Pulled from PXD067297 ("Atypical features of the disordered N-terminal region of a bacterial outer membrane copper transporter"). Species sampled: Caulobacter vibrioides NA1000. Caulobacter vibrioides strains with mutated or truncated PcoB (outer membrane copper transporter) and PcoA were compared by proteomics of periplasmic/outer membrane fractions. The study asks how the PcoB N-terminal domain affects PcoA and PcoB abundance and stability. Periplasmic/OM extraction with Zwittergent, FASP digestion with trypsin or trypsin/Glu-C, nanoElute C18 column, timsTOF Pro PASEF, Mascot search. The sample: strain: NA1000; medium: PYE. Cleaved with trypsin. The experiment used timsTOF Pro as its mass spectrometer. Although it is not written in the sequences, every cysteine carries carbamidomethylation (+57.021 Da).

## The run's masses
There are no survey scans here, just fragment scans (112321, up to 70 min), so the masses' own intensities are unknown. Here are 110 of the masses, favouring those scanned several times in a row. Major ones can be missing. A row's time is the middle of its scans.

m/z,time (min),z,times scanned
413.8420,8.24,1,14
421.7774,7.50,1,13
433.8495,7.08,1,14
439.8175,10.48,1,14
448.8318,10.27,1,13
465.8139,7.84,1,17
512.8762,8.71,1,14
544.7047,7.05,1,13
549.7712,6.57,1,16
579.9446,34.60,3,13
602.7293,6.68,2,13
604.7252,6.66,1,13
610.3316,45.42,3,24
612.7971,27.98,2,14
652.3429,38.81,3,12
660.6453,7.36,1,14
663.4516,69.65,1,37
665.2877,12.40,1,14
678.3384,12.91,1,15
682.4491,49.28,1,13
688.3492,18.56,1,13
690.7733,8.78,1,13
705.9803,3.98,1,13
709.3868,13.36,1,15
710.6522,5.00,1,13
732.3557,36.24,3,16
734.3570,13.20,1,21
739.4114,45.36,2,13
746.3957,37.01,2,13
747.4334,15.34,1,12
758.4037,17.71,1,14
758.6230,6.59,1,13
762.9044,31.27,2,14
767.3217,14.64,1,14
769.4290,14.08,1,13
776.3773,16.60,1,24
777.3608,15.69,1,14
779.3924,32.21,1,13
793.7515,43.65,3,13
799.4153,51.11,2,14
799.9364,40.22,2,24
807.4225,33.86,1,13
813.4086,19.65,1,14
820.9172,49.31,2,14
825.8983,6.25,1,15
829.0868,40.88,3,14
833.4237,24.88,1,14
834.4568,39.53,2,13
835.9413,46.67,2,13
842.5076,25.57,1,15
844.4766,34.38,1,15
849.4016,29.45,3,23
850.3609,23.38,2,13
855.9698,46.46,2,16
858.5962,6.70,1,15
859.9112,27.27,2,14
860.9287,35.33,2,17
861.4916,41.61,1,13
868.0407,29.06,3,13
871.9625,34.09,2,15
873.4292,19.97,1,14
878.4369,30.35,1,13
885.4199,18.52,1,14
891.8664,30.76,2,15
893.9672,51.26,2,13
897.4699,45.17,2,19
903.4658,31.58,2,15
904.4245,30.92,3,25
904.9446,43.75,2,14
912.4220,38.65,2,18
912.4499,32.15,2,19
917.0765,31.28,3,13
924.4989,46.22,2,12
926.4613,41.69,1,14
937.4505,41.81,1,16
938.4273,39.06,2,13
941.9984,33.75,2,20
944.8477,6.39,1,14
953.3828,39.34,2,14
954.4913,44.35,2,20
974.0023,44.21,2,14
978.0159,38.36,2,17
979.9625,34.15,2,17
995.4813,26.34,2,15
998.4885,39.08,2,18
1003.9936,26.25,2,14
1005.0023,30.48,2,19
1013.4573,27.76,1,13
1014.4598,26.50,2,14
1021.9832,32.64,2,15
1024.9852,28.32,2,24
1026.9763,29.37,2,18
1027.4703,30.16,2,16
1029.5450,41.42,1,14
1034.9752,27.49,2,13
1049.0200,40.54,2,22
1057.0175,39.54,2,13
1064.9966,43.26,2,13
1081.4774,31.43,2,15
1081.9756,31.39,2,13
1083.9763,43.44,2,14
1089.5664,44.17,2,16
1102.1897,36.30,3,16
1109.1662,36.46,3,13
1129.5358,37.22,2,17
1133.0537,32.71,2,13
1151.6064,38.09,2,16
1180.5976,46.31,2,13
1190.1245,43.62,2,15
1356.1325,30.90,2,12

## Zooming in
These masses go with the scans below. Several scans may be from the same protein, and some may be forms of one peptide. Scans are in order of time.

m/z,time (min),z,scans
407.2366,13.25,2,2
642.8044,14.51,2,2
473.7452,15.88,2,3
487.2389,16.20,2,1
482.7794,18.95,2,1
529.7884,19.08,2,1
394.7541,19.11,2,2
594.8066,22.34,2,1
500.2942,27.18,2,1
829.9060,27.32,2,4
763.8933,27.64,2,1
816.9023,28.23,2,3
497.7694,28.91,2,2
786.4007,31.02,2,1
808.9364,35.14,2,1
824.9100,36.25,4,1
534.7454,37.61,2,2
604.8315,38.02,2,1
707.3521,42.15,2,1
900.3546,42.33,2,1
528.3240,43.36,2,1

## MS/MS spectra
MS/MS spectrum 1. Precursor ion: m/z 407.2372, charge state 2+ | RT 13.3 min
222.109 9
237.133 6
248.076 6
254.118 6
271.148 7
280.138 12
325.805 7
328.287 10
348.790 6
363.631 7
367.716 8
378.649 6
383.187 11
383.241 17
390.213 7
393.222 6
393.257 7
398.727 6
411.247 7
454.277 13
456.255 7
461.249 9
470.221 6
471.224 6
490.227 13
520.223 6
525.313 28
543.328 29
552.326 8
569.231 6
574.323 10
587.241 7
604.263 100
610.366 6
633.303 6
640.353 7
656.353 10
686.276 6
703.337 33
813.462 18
First choice: unknown

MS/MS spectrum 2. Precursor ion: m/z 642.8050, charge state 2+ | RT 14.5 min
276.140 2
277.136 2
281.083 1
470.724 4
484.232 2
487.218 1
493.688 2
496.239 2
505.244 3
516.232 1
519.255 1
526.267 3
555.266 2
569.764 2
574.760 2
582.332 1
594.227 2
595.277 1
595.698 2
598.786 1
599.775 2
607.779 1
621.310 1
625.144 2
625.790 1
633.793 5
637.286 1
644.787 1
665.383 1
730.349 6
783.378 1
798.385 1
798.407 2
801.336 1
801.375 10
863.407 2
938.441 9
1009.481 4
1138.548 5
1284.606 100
First choice: FQAHASRPAGDGA, near certain, 99%
Source protein: FAD assembly factor SdhE (CCNA_01921, A0A0H3CAN3)
Labelled peaks: {"484.232": "b4", "487.218": "y6", "496.239": "y11-H2O++", "505.244": "y11++", "555.266": "b5", "569.764": "b11++", "633.793": "p-H2O++", "730.349": "y8", "783.378": "y9-H2O", "798.407": "b7", "801.375": "y9", "938.441": "y10", "1009.481": "y11", "1138.548": "b11", "1284.606": "p"}

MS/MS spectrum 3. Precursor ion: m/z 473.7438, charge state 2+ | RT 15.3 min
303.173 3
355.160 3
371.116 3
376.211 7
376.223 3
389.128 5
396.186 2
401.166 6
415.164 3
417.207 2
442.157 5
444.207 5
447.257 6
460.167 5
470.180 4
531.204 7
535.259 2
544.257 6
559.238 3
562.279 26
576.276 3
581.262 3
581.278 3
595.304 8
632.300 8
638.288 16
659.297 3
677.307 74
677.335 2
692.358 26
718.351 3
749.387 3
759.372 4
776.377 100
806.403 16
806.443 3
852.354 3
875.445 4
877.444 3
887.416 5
First choice: AVVDDASAAK, near certain, 99%
Source protein: Nitrogen regulatory protein P-II (glnK, A0A0H3C7U8)
Labelled peaks: {"376.223": "y4", "389.128": "int DDAS", "401.166": "int VDDA", "447.257": "y5", "562.279": "y6", "659.297": "y7-H2O", "677.307": "y7", "776.377": "y8", "875.445": "y9"}

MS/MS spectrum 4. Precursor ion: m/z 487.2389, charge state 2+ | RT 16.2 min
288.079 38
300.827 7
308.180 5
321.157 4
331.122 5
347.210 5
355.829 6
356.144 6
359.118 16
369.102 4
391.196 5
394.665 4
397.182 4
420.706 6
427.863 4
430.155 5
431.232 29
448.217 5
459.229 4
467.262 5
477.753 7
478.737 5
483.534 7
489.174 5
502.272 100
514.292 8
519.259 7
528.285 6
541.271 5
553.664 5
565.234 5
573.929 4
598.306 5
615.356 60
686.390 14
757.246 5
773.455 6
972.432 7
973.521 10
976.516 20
First choice: DGDAIAANAR, very likely, 90%
Source protein: Acyl-CoA hydrolase (CCNA_00190, A0A0H3C666)
Labelled peaks: {"288.079": "b3", "308.180": "y6++", "331.122": "a4", "359.118": "b4", "431.232": "y4", "502.272": "y5", "615.356": "y6", "686.390": "y7"}

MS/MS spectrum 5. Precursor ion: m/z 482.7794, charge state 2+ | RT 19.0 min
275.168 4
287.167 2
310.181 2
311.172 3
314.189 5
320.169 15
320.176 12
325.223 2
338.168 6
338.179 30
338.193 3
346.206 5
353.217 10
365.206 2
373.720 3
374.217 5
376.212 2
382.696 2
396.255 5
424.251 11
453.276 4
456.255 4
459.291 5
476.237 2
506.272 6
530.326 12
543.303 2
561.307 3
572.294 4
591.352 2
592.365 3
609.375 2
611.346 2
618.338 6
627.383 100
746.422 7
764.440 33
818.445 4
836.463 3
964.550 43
First choice: SLHPALAAGK, near certain, 99%
Source protein: Short chain dehydrogenase (CCNA_03799, A0A0H3CG21)
Labelled peaks: {"275.168": "y3", "310.181": "b6++", "314.189": "y7++", "320.169": "b3-H2O", "338.179": "b3", "346.206": "y4", "353.217": "int PALA", "374.217": "y8-NH3++", "424.251": "int PALAA", "459.291": "y5", "506.272": "b5", "530.326": "y6", "627.383": "y7", "764.440": "y8", "818.445": "b9", "964.550": "p"}

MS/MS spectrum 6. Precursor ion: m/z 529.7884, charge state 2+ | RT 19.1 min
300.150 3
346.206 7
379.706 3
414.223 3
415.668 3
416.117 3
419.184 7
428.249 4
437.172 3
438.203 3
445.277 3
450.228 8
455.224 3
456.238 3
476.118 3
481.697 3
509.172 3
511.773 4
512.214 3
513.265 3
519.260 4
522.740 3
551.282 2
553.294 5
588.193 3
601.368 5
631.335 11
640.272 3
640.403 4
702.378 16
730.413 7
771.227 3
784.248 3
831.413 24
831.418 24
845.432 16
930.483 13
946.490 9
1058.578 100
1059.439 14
First choice: VKLEAVVDDA, toss-up, 40%
Source protein: Nitrogen regulatory protein P-II (glnK, A0A0H3C7U8), if the peptide is right
Labelled peaks: {"419.184": "y4", "640.403": "b6", "831.413": "y8", "1058.578": "p"}

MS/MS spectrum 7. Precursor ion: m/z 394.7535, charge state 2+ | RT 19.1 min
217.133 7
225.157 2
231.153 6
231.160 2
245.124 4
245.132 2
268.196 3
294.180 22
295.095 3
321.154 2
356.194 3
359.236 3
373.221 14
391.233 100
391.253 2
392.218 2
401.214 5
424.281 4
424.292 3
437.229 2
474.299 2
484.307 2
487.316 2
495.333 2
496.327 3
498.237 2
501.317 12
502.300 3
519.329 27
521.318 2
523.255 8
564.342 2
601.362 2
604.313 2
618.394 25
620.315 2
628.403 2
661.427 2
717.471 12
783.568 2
First choice: AVVKPFK, near certain, 99%
Source protein: Nitrogen regulatory protein P-II (glnK, A0A0H3C7U8)
Labelled peaks: {"294.180": "y2", "359.236": "y6++", "373.221": "y3-H2O", "391.233": "y3", "424.292": "int VVKP", "495.333": "b5", "501.317": "y4-H2O", "502.300": "y4-NH3", "519.329": "y4", "601.362": "y5-NH3", "618.394": "y5", "717.471": "y6"}

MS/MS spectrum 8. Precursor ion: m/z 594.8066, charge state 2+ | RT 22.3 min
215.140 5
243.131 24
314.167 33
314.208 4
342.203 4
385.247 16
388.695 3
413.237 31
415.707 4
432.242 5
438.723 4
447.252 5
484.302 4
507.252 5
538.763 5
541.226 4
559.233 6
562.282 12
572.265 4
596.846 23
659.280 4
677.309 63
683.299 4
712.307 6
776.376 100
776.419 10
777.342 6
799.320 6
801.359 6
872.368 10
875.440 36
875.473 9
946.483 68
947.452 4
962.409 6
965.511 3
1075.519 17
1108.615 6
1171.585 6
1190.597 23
Compared with scan 3, the neutral mass is about 242.13 Da heavier. Recurring here: scan 3's y5, y6, y7, y8 and y9.
First choice: LEAVVDDASAAK, near certain, 99%
Source protein: Nitrogen regulatory protein P-II (glnK, A0A0H3C7U8)
Labelled peaks: {"215.140": "a2", "243.131": "b2", "314.167": "b3", "388.695": "y8++", "413.237": "b4", "447.252": "y5", "562.282": "y6", "677.309": "y7", "776.376": "y8", "875.440": "y9", "946.483": "y10", "1075.519": "y11"}

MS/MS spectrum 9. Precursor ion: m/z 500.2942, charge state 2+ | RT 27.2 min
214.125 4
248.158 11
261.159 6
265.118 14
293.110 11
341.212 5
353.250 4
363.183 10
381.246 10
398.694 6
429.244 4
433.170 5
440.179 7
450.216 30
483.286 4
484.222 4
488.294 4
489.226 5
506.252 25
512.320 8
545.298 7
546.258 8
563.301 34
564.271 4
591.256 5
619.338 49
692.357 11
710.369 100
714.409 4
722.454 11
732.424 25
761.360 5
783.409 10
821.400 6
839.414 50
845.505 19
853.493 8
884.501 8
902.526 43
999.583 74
First choice: PGLIINTGSK, near certain, 99%
Source protein: Short chain dehydrogenase (CCNA_03799, A0A0H3CG21)
Labelled peaks: {"381.246": "b4", "489.226": "y5-NH3", "506.252": "y5", "619.338": "y6", "714.409": "y7-H2O", "732.424": "y7", "845.505": "y8", "902.526": "y9", "999.583": "p"}

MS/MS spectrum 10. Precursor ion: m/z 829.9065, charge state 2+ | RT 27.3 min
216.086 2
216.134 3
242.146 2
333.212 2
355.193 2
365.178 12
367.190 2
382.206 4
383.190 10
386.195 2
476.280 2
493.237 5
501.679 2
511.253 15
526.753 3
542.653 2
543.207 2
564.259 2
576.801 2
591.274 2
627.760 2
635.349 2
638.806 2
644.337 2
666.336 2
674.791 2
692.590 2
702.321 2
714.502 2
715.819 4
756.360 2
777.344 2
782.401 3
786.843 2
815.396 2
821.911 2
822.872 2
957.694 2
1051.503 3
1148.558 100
First choice: [Gln->pyro-Glu]-QGITQPPGDTAYNVSK, very likely, 90%
Source protein: Short chain dehydrogenase (CCNA_03799, A0A0H3CG21)
Labelled peaks: {"216.134": "y2-H2O", "333.212": "y3", "365.178": "b4-H2O", "383.190": "b4", "493.237": "b5-H2O", "511.253": "b5", "591.274": "b6-NH3", "638.806": "y12++", "782.401": "y7", "1051.503": "y10", "1148.558": "y11"}

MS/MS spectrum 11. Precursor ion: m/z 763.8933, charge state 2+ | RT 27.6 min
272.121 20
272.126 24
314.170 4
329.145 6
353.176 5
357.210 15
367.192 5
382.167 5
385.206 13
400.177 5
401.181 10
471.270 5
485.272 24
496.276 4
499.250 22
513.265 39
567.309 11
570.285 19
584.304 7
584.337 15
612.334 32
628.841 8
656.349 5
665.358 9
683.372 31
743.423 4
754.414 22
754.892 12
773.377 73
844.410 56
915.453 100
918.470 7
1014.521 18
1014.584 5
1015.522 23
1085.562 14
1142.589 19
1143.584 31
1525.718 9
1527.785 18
First choice: AEAIGAVAAPTDVADR, very likely, 90%
Source protein: Short chain dehydrogenase (CCNA_03799, A0A0H3CG21)
Labelled peaks: {"272.126": "b3", "314.170": "int EAI", "357.210": "a4", "367.192": "b4-H2O", "385.206": "b4", "485.272": "a6", "499.250": "y10-NH3++", "513.265": "b6", "584.337": "a7", "612.334": "b7", "665.358": "b8-H2O", "683.372": "b8", "754.414": "b9", "754.892": "p-H2O++", "773.377": "y7", "844.410": "y8", "915.453": "y9", "1014.521": "y10", "1015.522": "y10 13C", "1085.562": "y11", "1142.589": "y12"}

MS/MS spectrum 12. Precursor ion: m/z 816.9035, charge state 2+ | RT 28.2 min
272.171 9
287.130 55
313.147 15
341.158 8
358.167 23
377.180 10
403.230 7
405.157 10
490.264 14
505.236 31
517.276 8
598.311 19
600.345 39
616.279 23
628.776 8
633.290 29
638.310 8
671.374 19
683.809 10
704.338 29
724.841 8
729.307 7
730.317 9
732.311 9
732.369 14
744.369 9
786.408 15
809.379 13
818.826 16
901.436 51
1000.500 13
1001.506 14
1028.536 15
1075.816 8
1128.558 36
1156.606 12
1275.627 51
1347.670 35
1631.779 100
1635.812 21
First choice: SQAAFQVDDAPQSIR, near certain, 99%
Source protein: NAD(P)H-quinone reductase (CCNA_00279, A0A0H3C375)
Labelled peaks: {"287.130": "b3", "313.147": "int PQS", "358.167": "b4", "505.236": "b5", "600.345": "y5", "616.279": "b6-NH3", "633.290": "b6", "638.310": "y11++", "671.374": "y6", "732.369": "b7", "786.408": "y7", "901.436": "y8", "1000.500": "y9", "1001.506": "y9 13C", "1128.558": "y10", "1275.627": "y11"}

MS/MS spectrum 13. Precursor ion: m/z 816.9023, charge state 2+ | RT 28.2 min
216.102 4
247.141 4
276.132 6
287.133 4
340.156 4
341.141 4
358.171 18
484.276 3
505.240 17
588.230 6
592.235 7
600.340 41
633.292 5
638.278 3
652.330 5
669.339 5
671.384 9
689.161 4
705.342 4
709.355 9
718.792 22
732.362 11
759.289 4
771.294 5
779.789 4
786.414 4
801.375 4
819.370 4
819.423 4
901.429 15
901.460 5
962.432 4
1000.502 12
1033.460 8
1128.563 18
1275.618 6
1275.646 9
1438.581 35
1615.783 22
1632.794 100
The same precursor as scan 12 and at about the same time. Recurring here: scan 12's b7, y5, y6, y7, y8, y9, y10 and y11.
First choice: SQAAFQVDDAPQSIR, near certain, 99%
Source protein: NAD(P)H-quinone reductase (CCNA_00279, A0A0H3C375)
Labelled peaks: {"216.102": "b2", "276.132": "int FQ", "287.133": "b3", "340.156": "b4-H2O", "341.141": "b4-NH3", "358.171": "b4", "505.240": "b5", "600.340": "y5", "633.292": "b6", "671.384": "y6", "709.355": "y13++", "732.362": "b7", "786.414": "y7", "901.429": "y8", "962.432": "b9", "1000.502": "y9", "1033.460": "b10", "1128.563": "y10", "1275.646": "y11", "1632.794": "p"}

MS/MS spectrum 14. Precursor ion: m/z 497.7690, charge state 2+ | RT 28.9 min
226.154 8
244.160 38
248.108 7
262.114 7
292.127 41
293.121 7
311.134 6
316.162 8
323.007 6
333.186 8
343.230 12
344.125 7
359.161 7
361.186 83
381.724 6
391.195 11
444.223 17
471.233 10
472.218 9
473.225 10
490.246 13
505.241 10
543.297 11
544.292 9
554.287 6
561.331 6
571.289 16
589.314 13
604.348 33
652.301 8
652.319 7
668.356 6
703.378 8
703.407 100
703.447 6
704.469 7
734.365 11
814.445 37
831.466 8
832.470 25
First choice: YQVNFVPK, near certain, 99%
Source protein: Nitrogen regulatory protein P-II (glnK, A0A0H3C7U8)
Labelled peaks: {"226.154": "y2-H2O", "244.160": "y2", "292.127": "b2", "343.230": "y3", "361.186": "int VNF", "391.195": "b3", "505.241": "b4", "604.348": "y5", "652.301": "b5", "703.407": "y6", "814.445": "y7-NH3", "831.466": "y7"}

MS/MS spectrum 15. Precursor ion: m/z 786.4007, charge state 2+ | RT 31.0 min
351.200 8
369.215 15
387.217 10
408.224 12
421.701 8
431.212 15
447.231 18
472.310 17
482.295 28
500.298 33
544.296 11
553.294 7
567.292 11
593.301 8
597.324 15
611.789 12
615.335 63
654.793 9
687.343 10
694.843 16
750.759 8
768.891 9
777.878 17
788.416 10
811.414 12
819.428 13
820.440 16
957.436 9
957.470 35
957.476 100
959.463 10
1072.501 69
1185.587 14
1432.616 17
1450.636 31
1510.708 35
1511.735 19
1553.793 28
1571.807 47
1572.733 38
First choice: ALTTLDPEGLNGTNR, very likely, 90%
Source protein: N-acetyl-gamma-glutamyl-phosphate reductase (argC, B8H555)
Labelled peaks: {"369.215": "b4-H2O", "431.212": "int TTLD", "447.231": "y4", "482.295": "b5-H2O", "593.301": "y11++", "597.324": "b6-H2O", "615.335": "b6", "957.476": "y9", "1072.501": "y10", "1185.587": "y11", "1571.807": "p"}

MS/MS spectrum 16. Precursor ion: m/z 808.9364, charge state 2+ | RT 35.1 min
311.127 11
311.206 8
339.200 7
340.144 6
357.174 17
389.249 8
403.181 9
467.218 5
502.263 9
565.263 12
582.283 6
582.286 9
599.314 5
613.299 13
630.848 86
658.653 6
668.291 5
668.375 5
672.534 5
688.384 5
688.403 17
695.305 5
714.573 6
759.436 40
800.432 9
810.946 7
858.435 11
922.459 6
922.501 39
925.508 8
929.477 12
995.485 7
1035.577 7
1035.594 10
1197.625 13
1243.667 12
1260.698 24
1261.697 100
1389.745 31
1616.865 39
First choice: LNEPQIYAPTTLTR, near certain, 99%
Source protein: TonB-dependent outer membrane receptor (CCNA_02792, A0A0H3CBJ1)
Labelled peaks: {"339.200": "int PQI", "340.144": "b3-NH3", "357.174": "b3", "389.249": "y3", "502.263": "int PQIY", "565.263": "b5-NH3", "582.286": "b5", "630.848": "y11++", "688.403": "y6", "759.436": "y7", "800.432": "p-NH3++", "858.435": "b7", "922.501": "y8", "929.477": "b8", "1035.577": "y9", "1243.667": "y11-NH3", "1260.698": "y11", "1389.745": "y12", "1616.865": "p"}

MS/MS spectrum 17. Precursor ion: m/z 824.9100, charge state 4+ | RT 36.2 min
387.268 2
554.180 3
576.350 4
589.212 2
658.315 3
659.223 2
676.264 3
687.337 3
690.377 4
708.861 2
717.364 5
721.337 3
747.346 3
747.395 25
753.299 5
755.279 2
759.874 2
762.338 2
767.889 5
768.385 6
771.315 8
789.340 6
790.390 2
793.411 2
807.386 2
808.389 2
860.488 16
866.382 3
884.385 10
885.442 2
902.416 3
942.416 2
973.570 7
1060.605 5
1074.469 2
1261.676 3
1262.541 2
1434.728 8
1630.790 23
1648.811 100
First choice: no confident match

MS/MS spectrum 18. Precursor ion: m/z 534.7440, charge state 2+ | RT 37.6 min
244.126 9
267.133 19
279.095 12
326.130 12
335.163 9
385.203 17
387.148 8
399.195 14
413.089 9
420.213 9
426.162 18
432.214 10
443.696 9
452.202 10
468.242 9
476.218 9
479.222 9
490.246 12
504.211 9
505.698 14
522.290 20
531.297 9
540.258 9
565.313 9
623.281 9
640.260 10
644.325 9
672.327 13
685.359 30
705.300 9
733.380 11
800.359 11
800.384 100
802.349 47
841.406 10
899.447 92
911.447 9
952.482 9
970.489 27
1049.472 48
First choice: KDGPCLMTF, long shot, 35%
Source protein: DUF2939 domain-containing protein (CCNA_00039, A0A0H3C4C3), if the peptide is right
Labelled peaks: {"244.126": "b2", "267.133": "y2", "443.696": "b8-NH3++", "452.202": "b8++", "802.349": "b7"}

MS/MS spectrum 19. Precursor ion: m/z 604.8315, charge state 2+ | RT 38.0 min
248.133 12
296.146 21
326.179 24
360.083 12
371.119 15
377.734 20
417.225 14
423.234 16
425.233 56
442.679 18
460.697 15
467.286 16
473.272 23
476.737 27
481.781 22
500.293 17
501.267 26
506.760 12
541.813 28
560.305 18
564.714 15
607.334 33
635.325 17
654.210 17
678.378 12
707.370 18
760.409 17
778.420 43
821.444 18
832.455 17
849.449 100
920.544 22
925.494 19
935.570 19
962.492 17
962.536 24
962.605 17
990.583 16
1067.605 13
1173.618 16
First choice: TLAHNGLAALVE, toss-up, 50%
Source protein: Ribosomal large subunit pseudouridine synthase C (CCNA_01343, A0A0H3C7P0), if the peptide is right
Labelled peaks: {"423.234": "b4", "425.233": "b9++", "481.781": "b10++", "707.370": "b7", "760.409": "b8-H2O", "778.420": "b8", "849.449": "b9", "962.536": "b10"}

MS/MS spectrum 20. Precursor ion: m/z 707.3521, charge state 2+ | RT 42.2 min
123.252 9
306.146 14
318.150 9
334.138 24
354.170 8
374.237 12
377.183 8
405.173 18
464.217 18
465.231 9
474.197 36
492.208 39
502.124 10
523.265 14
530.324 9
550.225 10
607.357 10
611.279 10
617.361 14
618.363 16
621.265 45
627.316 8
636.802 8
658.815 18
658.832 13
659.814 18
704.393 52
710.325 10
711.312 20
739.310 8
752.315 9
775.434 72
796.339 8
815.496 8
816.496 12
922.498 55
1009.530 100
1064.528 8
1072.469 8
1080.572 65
First choice: DAFASFASSGVNKL, near certain, 99%
Source protein: Short chain dehydrogenase (CCNA_03799, A0A0H3CG21)
Labelled peaks: {"306.146": "a3", "334.138": "b3", "374.237": "y3", "377.183": "a4", "405.173": "b4", "464.217": "a5", "474.197": "b5-H2O", "492.208": "b5", "530.324": "y5", "617.361": "y6", "621.265": "b6-H2O", "704.393": "y7", "710.325": "b7", "775.434": "y8", "922.498": "y9", "1009.530": "y10", "1080.572": "y11"}

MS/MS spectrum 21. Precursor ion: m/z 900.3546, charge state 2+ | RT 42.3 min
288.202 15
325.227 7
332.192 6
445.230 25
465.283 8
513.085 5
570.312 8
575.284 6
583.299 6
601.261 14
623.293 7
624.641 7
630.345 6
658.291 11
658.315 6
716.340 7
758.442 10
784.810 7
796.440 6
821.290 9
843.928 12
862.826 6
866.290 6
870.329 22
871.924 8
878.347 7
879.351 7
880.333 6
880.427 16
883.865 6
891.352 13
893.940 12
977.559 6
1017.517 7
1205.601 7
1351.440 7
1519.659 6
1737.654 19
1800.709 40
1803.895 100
First choice: unassigned

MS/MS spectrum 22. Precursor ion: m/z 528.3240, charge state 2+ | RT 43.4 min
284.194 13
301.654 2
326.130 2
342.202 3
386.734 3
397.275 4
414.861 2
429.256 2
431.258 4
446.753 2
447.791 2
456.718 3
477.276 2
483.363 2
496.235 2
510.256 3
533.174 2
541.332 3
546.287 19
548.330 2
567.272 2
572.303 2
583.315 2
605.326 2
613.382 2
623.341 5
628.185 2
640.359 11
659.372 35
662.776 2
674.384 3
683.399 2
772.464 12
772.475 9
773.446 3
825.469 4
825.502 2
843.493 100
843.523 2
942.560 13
First choice: LVALLDNLGK, near certain, 99%
Source protein: N-acetyl-gamma-glutamyl-phosphate reductase (argC, B8H555)
Labelled peaks: {"284.194": "b3", "342.202": "int LLD", "386.734": "y7++", "397.275": "b4", "431.258": "y4", "546.287": "y5", "659.372": "y6", "772.464": "y7", "825.469": "y8-H2O", "843.493": "y8", "942.560": "y9"}

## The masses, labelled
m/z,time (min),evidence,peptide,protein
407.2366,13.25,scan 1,unknown,-
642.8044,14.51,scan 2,FQAHASRPAGDGA,FAD assembly factor SdhE (A0A0H3CAN3)
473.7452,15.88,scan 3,AVVDDASAAK,glnK
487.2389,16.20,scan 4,DGDAIAANAR,Acyl-CoA hydrolase (A0A0H3C666)
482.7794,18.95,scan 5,SLHPALAAGK,Short chain dehydrogenase (A0A0H3CG21)
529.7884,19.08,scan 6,VKLEAVVDDA (only a guess),"glnK, if the peptide is right"
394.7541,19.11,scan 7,AVVKPFK,glnK
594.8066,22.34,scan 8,LEAVVDDASAAK,glnK
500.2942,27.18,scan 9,PGLIINTGSK,Short chain dehydrogenase (A0A0H3CG21)
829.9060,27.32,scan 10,[Gln->pyro-Glu]-QGITQPPGDTAYNVSK,Short chain dehydrogenase (A0A0H3CG21)
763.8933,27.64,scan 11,AEAIGAVAAPTDVADR,Short chain dehydrogenase (A0A0H3CG21)
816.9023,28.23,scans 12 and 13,SQAAFQVDDAPQSIR,NAD(P)H-quinone reductase (A0A0H3C375)
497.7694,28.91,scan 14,YQVNFVPK,glnK
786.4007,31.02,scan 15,ALTTLDPEGLNGTNR,argC
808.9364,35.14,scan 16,LNEPQIYAPTTLTR,TonB-dependent outer membrane receptor (A0A0H3CBJ1)
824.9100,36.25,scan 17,unknown,-
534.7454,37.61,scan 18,KDGPCLMTF (only a guess),"DUF2939 domain-containing protein (A0A0H3C4C3), if the peptide is right"
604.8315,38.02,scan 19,TLAHNGLAALVE (uncertain),"Ribosomal large subunit pseudouridine synthase C (A0A0H3C7P0), if the peptide is right"
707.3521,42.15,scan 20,DAFASFASSGVNKL,Short chain dehydrogenase (A0A0H3CG21)
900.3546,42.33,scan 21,unknown,-
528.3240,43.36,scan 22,LVALLDNLGK,argC

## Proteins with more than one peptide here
- Scans 3, 7, 8 and 14: 4 peptides of Nitrogen regulatory protein P-II (glnK, A0A0H3C7U8). These scans cover residues 6-12, 51-58 and 61-72 of its 112 residues. Scan 6 may belong here too.
- Scans 5, 9, 10, 11 and 20: 5 peptides of Short chain dehydrogenase (CCNA_03799, A0A0H3CG21). These scans cover residues 30-39, 79-94, 161-186 and 294-307 of its 307 residues.
- Scans 15 and 22: 2 peptides of N-acetyl-gamma-glutamyl-phosphate reductase (argC, B8H555). These scans cover residues 256-270 and 286-295 of its 317 residues.